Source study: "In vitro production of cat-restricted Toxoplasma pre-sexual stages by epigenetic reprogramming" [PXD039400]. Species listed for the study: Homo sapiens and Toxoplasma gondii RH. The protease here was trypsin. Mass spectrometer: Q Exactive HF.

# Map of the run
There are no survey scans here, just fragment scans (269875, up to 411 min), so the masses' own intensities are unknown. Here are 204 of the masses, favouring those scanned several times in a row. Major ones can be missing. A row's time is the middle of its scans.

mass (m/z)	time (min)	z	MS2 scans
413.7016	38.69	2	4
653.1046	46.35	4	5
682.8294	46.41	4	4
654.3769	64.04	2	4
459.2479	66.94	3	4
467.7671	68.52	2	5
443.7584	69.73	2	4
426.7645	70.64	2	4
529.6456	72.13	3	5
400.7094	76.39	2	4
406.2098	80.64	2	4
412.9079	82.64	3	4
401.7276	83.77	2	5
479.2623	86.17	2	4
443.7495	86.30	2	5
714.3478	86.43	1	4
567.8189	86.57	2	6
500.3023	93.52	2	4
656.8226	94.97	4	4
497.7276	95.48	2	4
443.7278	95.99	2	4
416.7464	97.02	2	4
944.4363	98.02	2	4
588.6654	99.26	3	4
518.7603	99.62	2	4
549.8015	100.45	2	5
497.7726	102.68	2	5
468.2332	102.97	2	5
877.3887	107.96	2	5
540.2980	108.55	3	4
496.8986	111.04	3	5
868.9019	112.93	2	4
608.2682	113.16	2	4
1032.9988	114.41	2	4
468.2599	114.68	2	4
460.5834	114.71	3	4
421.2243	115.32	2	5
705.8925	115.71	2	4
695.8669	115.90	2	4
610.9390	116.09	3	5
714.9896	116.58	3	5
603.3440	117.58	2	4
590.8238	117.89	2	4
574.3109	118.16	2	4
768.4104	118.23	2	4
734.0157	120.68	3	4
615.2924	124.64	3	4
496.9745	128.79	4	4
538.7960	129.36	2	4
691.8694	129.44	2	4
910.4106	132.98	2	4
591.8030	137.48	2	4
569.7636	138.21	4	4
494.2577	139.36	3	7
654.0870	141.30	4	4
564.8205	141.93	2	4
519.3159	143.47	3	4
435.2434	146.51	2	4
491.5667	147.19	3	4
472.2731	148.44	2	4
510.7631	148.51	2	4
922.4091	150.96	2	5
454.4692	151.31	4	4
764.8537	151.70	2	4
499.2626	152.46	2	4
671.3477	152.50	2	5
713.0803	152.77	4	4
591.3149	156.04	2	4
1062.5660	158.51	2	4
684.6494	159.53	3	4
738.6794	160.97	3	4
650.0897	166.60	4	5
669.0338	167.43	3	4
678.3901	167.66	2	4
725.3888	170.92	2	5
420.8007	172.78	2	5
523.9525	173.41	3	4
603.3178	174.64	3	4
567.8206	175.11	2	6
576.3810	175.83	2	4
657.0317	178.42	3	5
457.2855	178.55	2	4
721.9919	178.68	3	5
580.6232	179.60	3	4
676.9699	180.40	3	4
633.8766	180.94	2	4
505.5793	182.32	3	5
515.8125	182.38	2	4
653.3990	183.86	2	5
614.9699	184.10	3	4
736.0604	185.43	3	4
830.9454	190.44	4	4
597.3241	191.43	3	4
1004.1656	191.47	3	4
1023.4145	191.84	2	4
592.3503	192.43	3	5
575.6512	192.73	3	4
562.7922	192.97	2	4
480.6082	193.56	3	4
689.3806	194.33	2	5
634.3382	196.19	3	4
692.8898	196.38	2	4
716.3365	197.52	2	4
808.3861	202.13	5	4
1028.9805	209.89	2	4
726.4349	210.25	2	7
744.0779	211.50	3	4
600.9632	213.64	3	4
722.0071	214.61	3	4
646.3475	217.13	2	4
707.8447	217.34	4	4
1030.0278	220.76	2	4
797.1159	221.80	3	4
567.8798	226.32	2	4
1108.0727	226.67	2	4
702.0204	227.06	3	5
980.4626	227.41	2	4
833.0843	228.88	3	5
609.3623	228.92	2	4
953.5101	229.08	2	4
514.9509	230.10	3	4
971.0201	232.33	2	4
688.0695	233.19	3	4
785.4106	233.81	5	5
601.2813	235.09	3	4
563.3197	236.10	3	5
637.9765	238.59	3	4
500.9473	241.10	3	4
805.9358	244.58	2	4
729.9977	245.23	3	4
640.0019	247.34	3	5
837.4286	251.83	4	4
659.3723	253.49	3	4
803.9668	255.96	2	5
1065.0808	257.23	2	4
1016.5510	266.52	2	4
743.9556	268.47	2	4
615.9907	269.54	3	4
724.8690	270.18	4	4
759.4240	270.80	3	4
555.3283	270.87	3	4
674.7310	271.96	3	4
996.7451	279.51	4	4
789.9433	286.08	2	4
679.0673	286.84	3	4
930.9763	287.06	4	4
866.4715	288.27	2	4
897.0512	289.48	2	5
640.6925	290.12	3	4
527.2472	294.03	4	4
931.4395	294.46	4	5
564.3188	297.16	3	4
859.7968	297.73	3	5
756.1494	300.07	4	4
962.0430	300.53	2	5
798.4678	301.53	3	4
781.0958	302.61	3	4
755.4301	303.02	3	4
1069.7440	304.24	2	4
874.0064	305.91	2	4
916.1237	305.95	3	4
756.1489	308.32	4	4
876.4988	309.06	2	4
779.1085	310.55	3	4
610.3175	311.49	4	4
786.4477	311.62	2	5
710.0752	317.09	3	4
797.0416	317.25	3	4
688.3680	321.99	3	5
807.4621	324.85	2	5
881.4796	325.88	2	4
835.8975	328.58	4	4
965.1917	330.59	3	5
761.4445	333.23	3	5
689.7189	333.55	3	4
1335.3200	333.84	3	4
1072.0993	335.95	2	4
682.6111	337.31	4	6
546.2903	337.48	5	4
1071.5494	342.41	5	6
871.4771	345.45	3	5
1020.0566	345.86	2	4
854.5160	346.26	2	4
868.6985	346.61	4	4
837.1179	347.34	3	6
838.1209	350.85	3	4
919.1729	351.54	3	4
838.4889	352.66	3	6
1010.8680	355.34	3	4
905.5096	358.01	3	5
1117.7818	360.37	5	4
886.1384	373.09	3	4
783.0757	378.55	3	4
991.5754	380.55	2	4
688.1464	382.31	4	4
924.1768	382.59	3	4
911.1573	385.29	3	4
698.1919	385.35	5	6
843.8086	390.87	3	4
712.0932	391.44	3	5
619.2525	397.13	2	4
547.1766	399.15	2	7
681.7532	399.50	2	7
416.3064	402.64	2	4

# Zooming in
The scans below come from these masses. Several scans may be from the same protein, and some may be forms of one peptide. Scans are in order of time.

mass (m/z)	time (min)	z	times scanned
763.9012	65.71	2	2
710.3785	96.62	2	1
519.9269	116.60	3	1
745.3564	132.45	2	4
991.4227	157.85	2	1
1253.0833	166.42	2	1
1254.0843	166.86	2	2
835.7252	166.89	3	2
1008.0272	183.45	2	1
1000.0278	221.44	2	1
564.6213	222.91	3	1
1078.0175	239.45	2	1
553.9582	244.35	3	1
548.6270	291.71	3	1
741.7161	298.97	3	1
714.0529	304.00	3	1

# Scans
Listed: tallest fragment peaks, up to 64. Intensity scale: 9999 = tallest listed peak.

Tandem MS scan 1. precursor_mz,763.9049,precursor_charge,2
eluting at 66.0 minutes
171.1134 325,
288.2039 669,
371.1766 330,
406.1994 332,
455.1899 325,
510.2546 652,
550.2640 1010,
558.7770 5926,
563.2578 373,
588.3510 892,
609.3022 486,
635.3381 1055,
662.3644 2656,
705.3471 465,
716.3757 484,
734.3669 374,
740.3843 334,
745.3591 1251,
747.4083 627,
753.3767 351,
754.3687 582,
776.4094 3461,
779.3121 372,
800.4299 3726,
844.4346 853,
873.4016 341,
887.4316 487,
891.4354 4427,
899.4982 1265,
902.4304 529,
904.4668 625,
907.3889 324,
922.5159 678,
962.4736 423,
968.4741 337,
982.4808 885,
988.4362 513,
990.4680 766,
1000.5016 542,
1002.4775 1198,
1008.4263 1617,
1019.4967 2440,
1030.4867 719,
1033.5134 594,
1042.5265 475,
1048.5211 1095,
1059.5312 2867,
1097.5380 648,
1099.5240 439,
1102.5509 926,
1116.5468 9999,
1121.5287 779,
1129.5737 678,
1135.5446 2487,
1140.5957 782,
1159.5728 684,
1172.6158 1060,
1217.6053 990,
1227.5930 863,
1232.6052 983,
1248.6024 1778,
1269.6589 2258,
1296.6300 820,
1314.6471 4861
Shortlist:
- LVPTPQDNPTFAAR (very strong)
Protein: Probable ATP-dependent 6-phosphofructokinase (BN1205_090400, B6KFH7, Toxoplasma gondii)
Interpreted peaks: 1116.5468 = y(10), 558.7770 = y(10)++, 1314.6471 = y(12), 891.4354 = y(8), 776.4094 = y(7), 662.3644 = y(6), 1019.4967 = y(9), 1002.4775 = y(9)-NH3, 550.2640 = y(10)-NH3++, 1217.6053 = y(11), 1296.6300 = y(12)-H2O, 510.2546 = y(9)++, 609.3022 = y(11)++, 1099.5240 = y(10)-NH3, 455.1899 = internal PQDN

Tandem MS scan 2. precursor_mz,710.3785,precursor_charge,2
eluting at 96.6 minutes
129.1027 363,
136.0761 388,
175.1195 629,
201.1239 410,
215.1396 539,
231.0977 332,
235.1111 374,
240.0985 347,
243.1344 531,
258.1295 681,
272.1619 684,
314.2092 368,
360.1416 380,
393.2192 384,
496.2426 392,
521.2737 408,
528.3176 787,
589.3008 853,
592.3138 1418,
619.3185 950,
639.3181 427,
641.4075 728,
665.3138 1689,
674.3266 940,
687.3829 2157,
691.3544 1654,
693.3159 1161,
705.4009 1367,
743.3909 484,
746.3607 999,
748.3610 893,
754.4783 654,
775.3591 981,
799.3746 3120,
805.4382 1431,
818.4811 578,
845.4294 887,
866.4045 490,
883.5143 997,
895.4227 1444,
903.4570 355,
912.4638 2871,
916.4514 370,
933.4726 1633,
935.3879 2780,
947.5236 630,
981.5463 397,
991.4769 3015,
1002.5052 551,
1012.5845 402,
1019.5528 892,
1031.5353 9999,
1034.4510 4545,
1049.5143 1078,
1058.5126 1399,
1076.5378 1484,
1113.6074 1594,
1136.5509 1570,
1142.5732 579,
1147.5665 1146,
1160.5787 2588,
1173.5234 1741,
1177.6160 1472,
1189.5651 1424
Shortlist:
- LETEELLAQM(+15.99)VK (strong)
Protein: Probable ATP-dependent 6-phosphofructokinase (BN1205_090400, B6KFH7, Toxoplasma gondii)
Interpreted peaks: 1160.5787 = y(10)-NH3, 1177.6160 = y(10), 592.3138 = y(5), 705.4009 = y(6), 528.3176 = y(5)-CH4SO, 754.4783 = y(7)-CH4SO, 947.5236 = y(8), 818.4811 = y(7), 215.1396 = a(2), 243.1344 = b(2), 521.2737 = y(4), 393.2192 = y(3), 129.1027 = y(1)-H2O

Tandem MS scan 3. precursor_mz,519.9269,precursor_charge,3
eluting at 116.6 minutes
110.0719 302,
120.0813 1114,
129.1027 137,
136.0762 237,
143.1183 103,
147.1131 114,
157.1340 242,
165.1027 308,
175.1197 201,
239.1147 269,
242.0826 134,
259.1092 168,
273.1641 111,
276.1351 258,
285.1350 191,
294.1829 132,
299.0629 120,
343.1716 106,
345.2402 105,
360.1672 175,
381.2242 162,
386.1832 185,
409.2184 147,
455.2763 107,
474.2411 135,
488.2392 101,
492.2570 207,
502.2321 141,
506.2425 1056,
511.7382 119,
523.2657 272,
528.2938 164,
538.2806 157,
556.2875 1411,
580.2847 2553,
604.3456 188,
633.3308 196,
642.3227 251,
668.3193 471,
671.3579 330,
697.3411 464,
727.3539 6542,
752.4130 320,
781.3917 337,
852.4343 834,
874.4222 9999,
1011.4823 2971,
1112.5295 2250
Shortlist:
- FQAVTHFFGYQGR (very strong)
Protein: Probable ATP-dependent 6-phosphofructokinase (BN1205_090400, B6KFH7, Toxoplasma gondii)
Interpreted peaks: 874.4222 = y(7), 727.3539 = y(6), 1011.4823 = y(8), 580.2847 = y(5), 1112.5295 = y(9), 120.0813 = Imm-F, 506.2425 = y(8)++, 697.3411 = y(12)-NH3++, 110.0719 = Imm-H, 523.2657 = y(4), 239.1147 = internal TH, 276.1351 = b(2), 136.0762 = Imm-Y, 175.1197 = y(1), 285.1350 = internal HF, 386.1832 = internal THF, 259.1092 = b(2)-NH3, 409.2184 = internal AVTH, 343.1716 = y(3)-NH3

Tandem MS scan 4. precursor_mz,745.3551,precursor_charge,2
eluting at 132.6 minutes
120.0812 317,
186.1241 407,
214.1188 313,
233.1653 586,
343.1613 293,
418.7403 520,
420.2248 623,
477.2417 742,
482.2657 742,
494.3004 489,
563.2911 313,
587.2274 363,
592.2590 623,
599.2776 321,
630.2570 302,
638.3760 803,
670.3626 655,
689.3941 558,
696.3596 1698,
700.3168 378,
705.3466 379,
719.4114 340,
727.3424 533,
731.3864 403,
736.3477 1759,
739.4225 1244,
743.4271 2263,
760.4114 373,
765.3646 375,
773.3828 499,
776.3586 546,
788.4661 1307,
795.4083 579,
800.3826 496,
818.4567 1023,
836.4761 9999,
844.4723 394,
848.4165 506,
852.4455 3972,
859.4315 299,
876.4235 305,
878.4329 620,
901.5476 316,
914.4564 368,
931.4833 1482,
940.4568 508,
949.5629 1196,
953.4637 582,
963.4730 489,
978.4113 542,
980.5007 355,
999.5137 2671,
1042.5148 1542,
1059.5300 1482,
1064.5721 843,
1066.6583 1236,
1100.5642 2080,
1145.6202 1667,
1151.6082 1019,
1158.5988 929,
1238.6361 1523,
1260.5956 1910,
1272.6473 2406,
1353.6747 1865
Shortlist:
- QTC(+57.02)TFGVSDSFLK (very strong)
Protein: Probable ATP-dependent 6-phosphofructokinase (BN1205_090400, B6KFH7, Toxoplasma gondii)
Interpreted peaks: 852.4455 = y(8), 999.5137 = y(9), 1100.5642 = y(10), 1260.5956 = y(11), 736.3477 = parent-H2O++, 696.3596 = y(6), 978.4113 = b(9)-H2O, 494.3004 = y(4), 120.0812 = Imm-F

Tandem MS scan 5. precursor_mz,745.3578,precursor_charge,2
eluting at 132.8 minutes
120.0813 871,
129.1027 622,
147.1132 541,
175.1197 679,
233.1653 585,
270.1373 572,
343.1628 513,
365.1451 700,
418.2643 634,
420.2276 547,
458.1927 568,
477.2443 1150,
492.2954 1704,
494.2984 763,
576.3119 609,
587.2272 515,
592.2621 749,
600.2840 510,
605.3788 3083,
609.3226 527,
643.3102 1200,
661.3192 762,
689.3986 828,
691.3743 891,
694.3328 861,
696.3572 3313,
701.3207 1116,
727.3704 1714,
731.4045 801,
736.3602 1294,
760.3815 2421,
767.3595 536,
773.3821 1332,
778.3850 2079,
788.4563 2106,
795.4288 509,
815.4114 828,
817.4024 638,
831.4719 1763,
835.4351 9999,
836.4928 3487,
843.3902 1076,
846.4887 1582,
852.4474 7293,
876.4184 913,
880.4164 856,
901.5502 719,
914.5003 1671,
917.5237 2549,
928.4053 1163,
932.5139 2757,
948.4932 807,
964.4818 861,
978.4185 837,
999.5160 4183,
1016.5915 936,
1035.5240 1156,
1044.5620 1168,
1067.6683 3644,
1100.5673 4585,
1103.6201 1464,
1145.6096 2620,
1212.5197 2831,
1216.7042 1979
The same precursor as scan 4 and at about the same time. Shared peaks include scan 4's y(4), y(6), y(8), y(9) and y(10).
Shortlist:
- QTC(+57.02)TFGVSDSFLK (very strong)
Protein: Probable ATP-dependent 6-phosphofructokinase (BN1205_090400, B6KFH7, Toxoplasma gondii)
Interpreted peaks: 852.4474 = y(8), 1100.5673 = y(10), 999.5160 = y(9), 696.3572 = y(6), 120.0813 = Imm-F, 494.2984 = y(4), 129.1027 = y(1)-H2O, 147.1132 = y(1), 609.3226 = y(5), 795.4288 = y(7)

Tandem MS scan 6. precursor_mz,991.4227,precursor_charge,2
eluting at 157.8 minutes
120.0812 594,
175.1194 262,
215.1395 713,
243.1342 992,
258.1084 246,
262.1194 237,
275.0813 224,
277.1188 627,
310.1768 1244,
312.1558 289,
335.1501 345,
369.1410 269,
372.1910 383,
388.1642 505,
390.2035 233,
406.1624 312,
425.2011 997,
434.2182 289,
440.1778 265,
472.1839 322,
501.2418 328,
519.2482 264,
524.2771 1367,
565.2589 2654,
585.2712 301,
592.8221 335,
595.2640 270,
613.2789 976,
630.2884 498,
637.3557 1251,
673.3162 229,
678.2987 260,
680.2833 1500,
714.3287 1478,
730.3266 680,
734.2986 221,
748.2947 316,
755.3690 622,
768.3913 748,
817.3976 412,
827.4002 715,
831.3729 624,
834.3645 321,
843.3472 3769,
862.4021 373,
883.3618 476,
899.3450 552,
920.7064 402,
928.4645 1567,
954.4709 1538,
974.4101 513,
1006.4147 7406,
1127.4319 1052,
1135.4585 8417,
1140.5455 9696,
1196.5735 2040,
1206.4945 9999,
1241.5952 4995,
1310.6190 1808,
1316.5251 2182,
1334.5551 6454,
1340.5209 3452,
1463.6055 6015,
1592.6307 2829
Shortlist:
- ELFEEQAEYYDMVC(+57.02)R (very strong)
Protein: Probable ATP-dependent 6-phosphofructokinase (BN1205_090400, B6KFH7, Toxoplasma gondii)
Interpreted peaks: 1206.4945 = y(9), 1135.4585 = y(8), 1006.4147 = y(7), 1334.5551 = y(10), 1463.6055 = y(11), 843.3472 = y(6), 1592.6307 = y(12), 565.2589 = y(4), 680.2833 = y(5), 243.1342 = b(2), 215.1395 = a(2), 277.1188 = internal FE, 120.0812 = Imm-F, 372.1910 = b(3)-H2O, 335.1501 = y(2), 406.1624 = internal FEE, 434.2182 = y(3), 519.2482 = b(4), 175.1194 = y(1), 258.1084 = internal EQ, 390.2035 = b(3)

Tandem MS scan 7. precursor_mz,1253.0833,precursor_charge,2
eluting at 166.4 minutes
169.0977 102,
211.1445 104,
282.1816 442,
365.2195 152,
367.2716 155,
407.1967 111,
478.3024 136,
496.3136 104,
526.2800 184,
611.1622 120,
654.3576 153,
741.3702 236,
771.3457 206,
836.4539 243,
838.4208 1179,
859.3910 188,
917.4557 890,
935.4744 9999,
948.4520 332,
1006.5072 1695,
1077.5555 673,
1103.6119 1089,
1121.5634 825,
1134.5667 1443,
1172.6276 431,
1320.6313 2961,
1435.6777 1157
Shortlist:
- LPALTTGDDDADGEGAAPPGSAFFGR (strong)
Protein: Probable ATP-dependent 6-phosphofructokinase (BN1205_090400, B6KFH7, Toxoplasma gondii)
Interpreted peaks: 935.4744 = y(9), 1320.6313 = y(14), 1006.5072 = y(10), 1134.5667 = y(12), 838.4208 = y(8), 1435.6777 = y(15), 917.4557 = y(9)-H2O, 1077.5555 = y(11), 282.1816 = b(3), 741.3702 = y(7), 526.2800 = y(4), 478.3024 = b(5)-H2O, 211.1445 = b(2), 496.3136 = b(5), 169.0977 = internal PA

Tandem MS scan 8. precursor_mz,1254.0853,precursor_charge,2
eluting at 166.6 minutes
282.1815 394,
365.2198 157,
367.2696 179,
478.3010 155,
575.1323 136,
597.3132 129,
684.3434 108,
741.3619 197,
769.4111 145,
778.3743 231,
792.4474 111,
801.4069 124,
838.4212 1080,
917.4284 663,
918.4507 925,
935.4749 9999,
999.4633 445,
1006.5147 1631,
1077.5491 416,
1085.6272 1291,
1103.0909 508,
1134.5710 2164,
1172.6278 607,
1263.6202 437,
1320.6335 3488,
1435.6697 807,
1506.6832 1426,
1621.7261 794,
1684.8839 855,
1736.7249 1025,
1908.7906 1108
Shortlist:
- LPALTTGDDDADGEGAAPPGSAFFGR isolated at M+2 (very strong)
Protein: Probable ATP-dependent 6-phosphofructokinase (BN1205_090400, B6KFH7, Toxoplasma gondii)
Interpreted peaks: 935.4749 = y(9), 1320.6335 = y(14), 1134.5710 = y(12), 1006.5147 = y(10), 1506.6832 = y(16), 1908.7906 = y(20), 838.4212 = y(8), 918.4507 = y(9)-NH3, 1435.6697 = y(15), 1621.7261 = y(17), 999.4633 = b(10), 1263.6202 = y(13), 1077.5491 = y(11), 282.1815 = b(3), 741.3619 = y(7), 478.3010 = b(5)-H2O, 769.4111 = b(8), 597.3132 = y(5), 684.3434 = y(6)

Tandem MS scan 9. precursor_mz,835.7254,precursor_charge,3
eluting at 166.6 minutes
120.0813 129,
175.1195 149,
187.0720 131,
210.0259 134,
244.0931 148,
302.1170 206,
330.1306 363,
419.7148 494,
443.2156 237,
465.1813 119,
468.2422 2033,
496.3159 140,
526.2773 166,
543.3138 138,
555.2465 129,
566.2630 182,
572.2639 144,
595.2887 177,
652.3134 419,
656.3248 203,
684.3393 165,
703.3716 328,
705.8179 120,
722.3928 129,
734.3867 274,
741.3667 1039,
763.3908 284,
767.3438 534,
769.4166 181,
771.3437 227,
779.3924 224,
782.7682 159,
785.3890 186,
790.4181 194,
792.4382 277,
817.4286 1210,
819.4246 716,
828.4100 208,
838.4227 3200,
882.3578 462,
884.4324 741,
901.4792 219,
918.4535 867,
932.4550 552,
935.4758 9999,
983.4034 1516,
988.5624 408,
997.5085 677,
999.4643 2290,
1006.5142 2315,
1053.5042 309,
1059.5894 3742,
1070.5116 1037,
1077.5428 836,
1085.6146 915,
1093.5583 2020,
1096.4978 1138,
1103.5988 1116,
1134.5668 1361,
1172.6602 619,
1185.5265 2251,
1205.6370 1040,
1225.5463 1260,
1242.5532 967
The same neutral mass as scan 7, in a different charge state and at about the same time. Recurring here: scan 7's b(5), y(4), y(7), y(8), y(9), y(10), y(11) and y(12).
Shortlist:
- LPALTTGDDDADGEGAAPPGSAFFGR (very strong)
Protein: Probable ATP-dependent 6-phosphofructokinase (BN1205_090400, B6KFH7, Toxoplasma gondii)
Interpreted peaks: 935.4758 = y(9), 838.4227 = y(8), 1006.5142 = y(10), 999.4643 = b(10), 1185.5265 = b(12), 468.2422 = y(9)++, 1134.5668 = y(12), 741.3667 = y(7), 1070.5116 = b(11), 1242.5532 = b(13), 918.4535 = y(9)-NH3, 1077.5428 = y(11), 884.4324 = b(9), 419.7148 = y(8)++, 652.3134 = y(14)-NH3++, 769.4166 = b(8), 526.2773 = y(4), 684.3393 = y(6), 175.1195 = y(1), 244.0931 = internal ADG, 496.3159 = b(5), 187.0720 = internal DA, 120.0813 = Imm-F

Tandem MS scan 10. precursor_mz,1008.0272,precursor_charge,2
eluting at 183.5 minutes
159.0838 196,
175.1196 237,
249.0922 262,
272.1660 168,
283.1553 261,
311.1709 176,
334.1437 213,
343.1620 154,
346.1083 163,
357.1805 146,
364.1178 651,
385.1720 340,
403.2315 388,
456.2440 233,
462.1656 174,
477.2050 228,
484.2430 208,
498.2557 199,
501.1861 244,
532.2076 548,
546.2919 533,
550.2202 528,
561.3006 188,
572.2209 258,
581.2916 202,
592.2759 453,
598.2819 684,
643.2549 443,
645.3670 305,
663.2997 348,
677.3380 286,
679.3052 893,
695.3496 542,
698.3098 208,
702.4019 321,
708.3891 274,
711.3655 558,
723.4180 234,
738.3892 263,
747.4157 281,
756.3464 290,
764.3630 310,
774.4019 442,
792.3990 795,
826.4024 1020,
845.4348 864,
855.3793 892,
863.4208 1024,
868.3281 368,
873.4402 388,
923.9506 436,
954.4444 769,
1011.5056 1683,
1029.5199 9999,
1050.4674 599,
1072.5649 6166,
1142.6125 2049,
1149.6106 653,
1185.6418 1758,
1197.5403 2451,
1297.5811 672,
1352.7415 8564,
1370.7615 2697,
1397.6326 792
Shortlist:
- SVM(+15.99)TDLPIIPSAEVNLDGK (very strong)
Protein: Probable ATP-dependent 6-phosphofructokinase (BN1205_090400, B6KFH7, Toxoplasma gondii)
Interpreted peaks: 1029.5199 = y(10), 1352.7415 = y(13), 1142.6125 = y(11), 1011.5056 = y(10)-H2O, 845.4348 = y(8), 598.2819 = internal PSAEVN, 364.1178 = internal M(+15.99)TD, 532.2076 = b(5)-H2O, 546.2919 = y(5), 550.2202 = b(5), 774.4019 = y(7), 873.4402 = b(8), 663.2997 = b(6), 385.1720 = internal PSAE, 645.3670 = y(6), 249.0922 = internal M(+15.99)T, 456.2440 = internal EVNL, 477.2050 = internal M(+15.99)TDL, 334.1437 = b(3), 484.2430 = internal PSAEV, 346.1083 = internal M(+15.99)TD-H2O, 343.1620 = internal EVN

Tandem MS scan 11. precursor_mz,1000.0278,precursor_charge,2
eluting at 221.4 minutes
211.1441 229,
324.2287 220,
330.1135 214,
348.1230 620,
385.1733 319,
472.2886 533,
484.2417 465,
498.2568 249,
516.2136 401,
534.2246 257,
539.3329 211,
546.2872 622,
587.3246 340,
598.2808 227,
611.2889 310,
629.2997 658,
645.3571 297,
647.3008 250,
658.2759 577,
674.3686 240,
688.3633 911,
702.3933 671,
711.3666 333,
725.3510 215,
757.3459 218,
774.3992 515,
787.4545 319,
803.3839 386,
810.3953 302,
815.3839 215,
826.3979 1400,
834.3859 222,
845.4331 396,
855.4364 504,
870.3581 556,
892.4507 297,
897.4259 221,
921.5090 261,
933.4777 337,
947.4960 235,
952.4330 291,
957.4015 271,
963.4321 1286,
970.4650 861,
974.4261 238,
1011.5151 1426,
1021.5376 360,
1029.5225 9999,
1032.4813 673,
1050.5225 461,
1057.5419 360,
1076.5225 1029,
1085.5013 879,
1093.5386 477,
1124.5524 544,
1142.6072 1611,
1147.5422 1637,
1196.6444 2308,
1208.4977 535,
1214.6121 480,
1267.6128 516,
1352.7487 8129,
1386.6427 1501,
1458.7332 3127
Compared with scan 10, the neutral mass is about 16.00 Da lighter. Shared peaks include scan 10's y(5), y(6), y(7), y(8), y(10), y(11) and y(13). Shifted by that mass: that scan's b(5) to 534.2246, b(6) to 647.3008.
Shortlist:
- SVMTDLPIIPSAEVNLDGK (strong)
Protein: Probable ATP-dependent 6-phosphofructokinase (BN1205_090400, B6KFH7, Toxoplasma gondii)
Interpreted peaks: 1029.5225 = y(10), 1352.7487 = y(13), 1142.6072 = y(11), 1011.5151 = y(10)-H2O, 629.2997 = b(6)-H2O, 546.2872 = y(5), 348.1230 = internal MTD, 774.3992 = y(7), 484.2417 = internal PSAEV, 516.2136 = b(5)-H2O, 845.4331 = y(8), 385.1733 = internal PSAE, 645.3571 = y(6), 534.2246 = b(5), 647.3008 = b(6), 947.4960 = y(18)-H2O++, 211.1441 = internal LP, 598.2808 = internal PSAEVN, 324.2287 = internal LPI, 330.1135 = internal MTD-H2O

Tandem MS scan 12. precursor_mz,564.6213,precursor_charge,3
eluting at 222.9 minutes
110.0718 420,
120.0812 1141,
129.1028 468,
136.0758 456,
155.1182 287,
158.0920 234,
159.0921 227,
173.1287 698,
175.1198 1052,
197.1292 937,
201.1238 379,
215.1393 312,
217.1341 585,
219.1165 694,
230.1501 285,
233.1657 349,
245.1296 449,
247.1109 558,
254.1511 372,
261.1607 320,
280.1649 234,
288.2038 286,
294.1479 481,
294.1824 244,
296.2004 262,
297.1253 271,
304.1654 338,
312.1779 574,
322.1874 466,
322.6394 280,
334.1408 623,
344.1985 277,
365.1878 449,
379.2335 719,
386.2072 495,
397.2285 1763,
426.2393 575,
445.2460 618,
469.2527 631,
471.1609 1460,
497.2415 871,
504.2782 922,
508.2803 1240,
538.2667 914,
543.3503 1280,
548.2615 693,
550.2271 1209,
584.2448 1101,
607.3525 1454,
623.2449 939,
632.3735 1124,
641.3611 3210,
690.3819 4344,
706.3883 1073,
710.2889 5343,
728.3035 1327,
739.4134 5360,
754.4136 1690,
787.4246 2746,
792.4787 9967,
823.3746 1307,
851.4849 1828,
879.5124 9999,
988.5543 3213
Shortlist:
- DW(+31.99)HLGSIPFVTLM(+15.99)K (strong)
Protein: Probable ATP-dependent 6-phosphofructokinase (BN1205_090400, B6KFH7, Toxoplasma gondii)
Interpreted peaks: 710.2889 = b(6)-H2O, 851.4849 = y(7), 754.4136 = y(6), 471.1609 = b(3), 607.3525 = y(5), 728.3035 = b(6), 823.3746 = b(7)-H2O, 543.3503 = y(5)-CH4SO, 508.2803 = y(4), 120.0812 = Imm-F, 584.2448 = b(4), 623.2449 = b(5)-H2O, 445.2460 = internal SIPF, 426.2393 = y(7)++, 294.1479 = y(2), 129.1028 = y(1)-H2O, 110.0718 = Imm-H, 230.1501 = y(2)-CH4SO, 344.1985 = internal PFV, 159.0921 = Imm-W

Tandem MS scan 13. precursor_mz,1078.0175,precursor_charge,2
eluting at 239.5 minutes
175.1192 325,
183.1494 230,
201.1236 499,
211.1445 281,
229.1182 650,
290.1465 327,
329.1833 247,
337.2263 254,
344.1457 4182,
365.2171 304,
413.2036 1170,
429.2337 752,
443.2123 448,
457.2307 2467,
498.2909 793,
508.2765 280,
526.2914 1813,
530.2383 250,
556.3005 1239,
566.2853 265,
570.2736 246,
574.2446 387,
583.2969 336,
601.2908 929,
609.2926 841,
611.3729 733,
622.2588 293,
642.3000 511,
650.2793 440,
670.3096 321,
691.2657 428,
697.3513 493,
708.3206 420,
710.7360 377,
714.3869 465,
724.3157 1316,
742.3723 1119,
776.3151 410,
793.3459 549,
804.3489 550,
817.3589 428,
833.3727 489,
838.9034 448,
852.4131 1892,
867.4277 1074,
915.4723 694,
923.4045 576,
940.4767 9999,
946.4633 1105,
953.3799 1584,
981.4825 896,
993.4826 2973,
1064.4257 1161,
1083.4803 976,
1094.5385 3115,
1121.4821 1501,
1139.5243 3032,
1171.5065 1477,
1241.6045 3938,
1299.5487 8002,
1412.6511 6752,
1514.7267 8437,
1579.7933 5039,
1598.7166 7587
Shortlist:
- DLDLVWLC(+57.02)GTEKDFDEAK isolated at M+1 (strong)
Protein: Protein disulfide-isomerase (BN1205_009420, A0A0F7UU04, Toxoplasma gondii)
Interpreted peaks: 1299.5487 = y(11), 1598.7166 = y(13), 1412.6511 = y(12), 344.1457 = b(3), 1139.5243 = y(10), 457.2307 = b(4), 852.4131 = y(7), 724.3157 = y(6), 556.3005 = b(5), 742.3723 = b(6), 609.2926 = y(5), 429.2337 = a(4), 229.1182 = b(2), 201.1236 = a(2), 714.3869 = a(6), 650.2793 = y(11)++, 329.1833 = y(3)-H2O, 570.2736 = y(10)++

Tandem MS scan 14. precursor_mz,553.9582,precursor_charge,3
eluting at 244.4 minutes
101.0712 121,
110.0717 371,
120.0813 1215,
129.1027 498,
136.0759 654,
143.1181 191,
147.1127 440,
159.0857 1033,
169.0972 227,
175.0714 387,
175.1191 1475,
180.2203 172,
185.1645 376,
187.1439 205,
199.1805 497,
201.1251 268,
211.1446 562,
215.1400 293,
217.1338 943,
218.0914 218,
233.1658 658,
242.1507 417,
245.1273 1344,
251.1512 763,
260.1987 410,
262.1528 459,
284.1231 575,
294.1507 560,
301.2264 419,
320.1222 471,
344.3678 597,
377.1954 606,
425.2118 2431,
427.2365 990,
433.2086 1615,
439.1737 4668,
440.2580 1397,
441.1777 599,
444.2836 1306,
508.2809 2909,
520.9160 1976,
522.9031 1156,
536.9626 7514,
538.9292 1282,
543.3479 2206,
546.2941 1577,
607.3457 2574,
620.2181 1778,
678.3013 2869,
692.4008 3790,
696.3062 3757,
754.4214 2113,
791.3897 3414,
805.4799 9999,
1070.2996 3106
Compared with scan 12, the neutral mass is about 31.99 Da lighter. The peaks in common include scan 12's y(2), y(4), y(5) and y(6). Moved by the same mass: that scan's b(3) to 439.1737, b(6) to 696.3062.
Shortlist:
- DWHLGSIPFVTLM(+15.99)K (very strong)
Protein: Probable ATP-dependent 6-phosphofructokinase (BN1205_090400, B6KFH7, Toxoplasma gondii)
Interpreted peaks: 439.1737 = b(3), 696.3062 = b(6), 791.3897 = b(7)-H2O, 508.2809 = y(4), 678.3013 = b(6)-H2O, 607.3457 = y(5), 543.3479 = y(5)-CH4SO, 754.4214 = y(6), 546.2941 = y(10)-NH3++, 444.2836 = y(4)-CH4SO, 120.0813 = Imm-F, 294.1507 = y(2), 129.1027 = y(1)-H2O, 147.1127 = y(1), 110.0717 = Imm-H

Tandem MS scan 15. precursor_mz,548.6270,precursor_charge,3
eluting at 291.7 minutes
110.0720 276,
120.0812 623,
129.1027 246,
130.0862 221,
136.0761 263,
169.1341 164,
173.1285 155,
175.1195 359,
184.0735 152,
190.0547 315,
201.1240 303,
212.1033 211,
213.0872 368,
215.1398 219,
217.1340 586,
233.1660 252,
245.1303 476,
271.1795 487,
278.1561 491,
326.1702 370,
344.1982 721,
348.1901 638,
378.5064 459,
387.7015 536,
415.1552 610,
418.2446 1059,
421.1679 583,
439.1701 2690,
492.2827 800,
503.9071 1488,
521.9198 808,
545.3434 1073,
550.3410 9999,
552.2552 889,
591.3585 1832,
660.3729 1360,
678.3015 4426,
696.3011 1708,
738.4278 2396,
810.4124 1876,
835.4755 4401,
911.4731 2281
Against scan 14, this peptide measures about 15.99 Da lighter. Recurring here: scan 14's b(3) and b(6). Shifted by that mass: scan 14's y(2) to 278.1561, y(4) to 492.2827, y(5) to 591.3585, y(6) to 738.4278.
Shortlist:
- DWHLGSIPFVTLMK (very strong)
Protein: Probable ATP-dependent 6-phosphofructokinase (BN1205_090400, B6KFH7, Toxoplasma gondii)
Interpreted peaks: 678.3015 = b(6)-H2O, 835.4755 = y(7), 439.1701 = b(3), 738.4278 = y(6), 591.3585 = y(5), 696.3011 = b(6), 418.2446 = y(7)++, 552.2552 = b(4), 492.2827 = y(4), 344.1982 = internal PFV, 348.1901 = internal FVT, 120.0812 = Imm-F, 217.1340 = internal PF-CO, 421.1679 = b(3)-H2O, 278.1561 = y(2), 245.1303 = internal PF, 201.1240 = internal SI, 110.0720 = Imm-H, 129.1027 = y(1)-H2O, 130.0862 = y(1)-NH3, 215.1398 = internal TL, 173.1285 = internal SI-CO

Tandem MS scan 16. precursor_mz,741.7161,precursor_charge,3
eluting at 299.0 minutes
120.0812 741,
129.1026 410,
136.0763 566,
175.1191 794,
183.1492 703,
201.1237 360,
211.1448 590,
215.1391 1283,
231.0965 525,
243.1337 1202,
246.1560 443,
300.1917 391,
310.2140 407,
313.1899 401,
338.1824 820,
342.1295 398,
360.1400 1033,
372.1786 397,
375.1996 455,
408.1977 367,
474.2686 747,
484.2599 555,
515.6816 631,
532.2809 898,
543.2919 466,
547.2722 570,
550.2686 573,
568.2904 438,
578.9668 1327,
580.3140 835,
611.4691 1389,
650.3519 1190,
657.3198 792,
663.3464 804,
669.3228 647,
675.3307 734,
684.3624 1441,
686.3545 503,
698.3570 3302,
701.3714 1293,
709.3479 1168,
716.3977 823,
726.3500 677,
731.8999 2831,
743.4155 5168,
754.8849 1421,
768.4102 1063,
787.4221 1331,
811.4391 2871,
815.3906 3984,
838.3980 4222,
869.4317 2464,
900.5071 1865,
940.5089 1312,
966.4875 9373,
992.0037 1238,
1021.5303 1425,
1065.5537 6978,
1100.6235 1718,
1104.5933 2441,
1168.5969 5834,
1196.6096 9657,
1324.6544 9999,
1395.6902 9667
Against scan 2, this peptide measures about 803.38 Da heavier. Recurring here: that scan's b(2). Moved by the same mass: that scan's y(3) to 1196.6096 (y(9) here), y(4) to 1324.6544 (y(10) here), y(5) to 1395.6902 (y(11) here).
Shortlist:
- LETEELLAQMVKEELEYR (very strong)
Protein: Probable ATP-dependent 6-phosphofructokinase (BN1205_090400, B6KFH7, Toxoplasma gondii)
Interpreted peaks: 1324.6544 = y(10), 1395.6902 = y(11), 1196.6096 = y(9), 966.4875 = y(7), 1065.5537 = y(8), 838.3980 = y(6), 698.3570 = y(11)++, 811.4391 = y(13)++, 684.3624 = b(12)-H2O++, 754.8849 = y(12)++, 215.1391 = a(2), 243.1337 = b(2), 709.3479 = y(5), 360.1400 = internal ETE, 580.3140 = y(4), 338.1824 = y(2), 175.1191 = y(1), 136.0763 = Imm-Y, 231.0965 = internal ET, 342.1295 = internal ETE-H2O, 372.1786 = internal EEL

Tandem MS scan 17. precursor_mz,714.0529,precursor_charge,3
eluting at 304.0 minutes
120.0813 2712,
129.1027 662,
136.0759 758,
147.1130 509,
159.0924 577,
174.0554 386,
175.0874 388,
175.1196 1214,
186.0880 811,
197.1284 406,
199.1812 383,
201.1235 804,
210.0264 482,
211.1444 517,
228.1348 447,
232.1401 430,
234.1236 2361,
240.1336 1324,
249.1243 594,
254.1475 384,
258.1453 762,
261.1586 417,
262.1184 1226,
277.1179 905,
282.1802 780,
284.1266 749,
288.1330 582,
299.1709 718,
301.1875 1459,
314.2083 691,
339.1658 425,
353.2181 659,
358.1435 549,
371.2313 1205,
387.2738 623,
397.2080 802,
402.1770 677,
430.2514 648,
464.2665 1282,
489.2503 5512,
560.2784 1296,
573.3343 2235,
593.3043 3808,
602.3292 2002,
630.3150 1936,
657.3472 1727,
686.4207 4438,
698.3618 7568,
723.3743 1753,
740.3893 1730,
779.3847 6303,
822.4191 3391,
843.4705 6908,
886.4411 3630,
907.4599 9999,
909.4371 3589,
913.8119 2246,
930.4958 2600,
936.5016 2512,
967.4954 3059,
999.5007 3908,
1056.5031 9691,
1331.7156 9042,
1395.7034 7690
Shortlist:
- NFGTVLIPDALLM(+15.99)HLPNMK (strong)
Protein: Probable ATP-dependent 6-phosphofructokinase (BN1205_090400, B6KFH7, Toxoplasma gondii)
Interpreted peaks: 1331.7156 = y(12)-CH4SO, 1395.7034 = y(12), 698.3618 = y(12)++, 489.2503 = y(4), 999.5007 = y(8), 886.4411 = y(7), 120.0813 = Imm-F, 234.1236 = a(2), 602.3292 = y(5), 240.1336 = internal GTV-H2O, 262.1184 = b(2), 371.2313 = internal GTVL, 397.2080 = internal IPDA, 258.1453 = internal GTV, 284.1266 = internal PDA, 314.2083 = internal TVL, 402.1770 = b(4)-H2O, 129.1027 = y(1)-H2O, 147.1130 = y(1)

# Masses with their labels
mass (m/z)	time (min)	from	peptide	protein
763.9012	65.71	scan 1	LVPTPQDNPTFAAR	Probable ATP-dependent 6-phosphofructokinase (B6KFH7)
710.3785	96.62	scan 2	LETEELLAQM(+15.99)VK	Probable ATP-dependent 6-phosphofructokinase (B6KFH7)
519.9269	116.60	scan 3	FQAVTHFFGYQGR	Probable ATP-dependent 6-phosphofructokinase (B6KFH7)
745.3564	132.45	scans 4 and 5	QTC(+57.02)TFGVSDSFLK	Probable ATP-dependent 6-phosphofructokinase (B6KFH7)
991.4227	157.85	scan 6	ELFEEQAEYYDMVC(+57.02)R	Probable ATP-dependent 6-phosphofructokinase (B6KFH7)
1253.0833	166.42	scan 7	LPALTTGDDDADGEGAAPPGSAFFGR	Probable ATP-dependent 6-phosphofructokinase (B6KFH7)
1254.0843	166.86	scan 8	LPALTTGDDDADGEGAAPPGSAFFGR isolated at M+2	Probable ATP-dependent 6-phosphofructokinase (B6KFH7)
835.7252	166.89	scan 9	LPALTTGDDDADGEGAAPPGSAFFGR	Probable ATP-dependent 6-phosphofructokinase (B6KFH7)
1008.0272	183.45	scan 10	SVM(+15.99)TDLPIIPSAEVNLDGK	Probable ATP-dependent 6-phosphofructokinase (B6KFH7)
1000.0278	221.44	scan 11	SVMTDLPIIPSAEVNLDGK	Probable ATP-dependent 6-phosphofructokinase (B6KFH7)
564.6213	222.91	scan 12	DW(+31.99)HLGSIPFVTLM(+15.99)K	Probable ATP-dependent 6-phosphofructokinase (B6KFH7)
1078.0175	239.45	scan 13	DLDLVWLC(+57.02)GTEKDFDEAK isolated at M+1	Protein disulfide-isomerase (A0A0F7UU04)
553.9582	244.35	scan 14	DWHLGSIPFVTLM(+15.99)K	Probable ATP-dependent 6-phosphofructokinase (B6KFH7)
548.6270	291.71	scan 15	DWHLGSIPFVTLMK	Probable ATP-dependent 6-phosphofructokinase (B6KFH7)
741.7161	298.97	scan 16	LETEELLAQMVKEELEYR	Probable ATP-dependent 6-phosphofructokinase (B6KFH7)
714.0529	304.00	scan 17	NFGTVLIPDALLM(+15.99)HLPNMK	Probable ATP-dependent 6-phosphofructokinase (B6KFH7)

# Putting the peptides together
- Scans 1, 2, 3, 4, 5, 6, 7, 8, 9, 10, 11, 12, 14, 15, 16 and 17: 10 peptides of Probable ATP-dependent 6-phosphofructokinase (BN1205_090400, B6KFH7, Toxoplasma gondii). These scans cover residues 1018-1036, 1112-1129, 1139-1151, 1194-1221, 1242-1260, 1297-1311, 1321-1333 and 1356-1381 of its 1399 residues.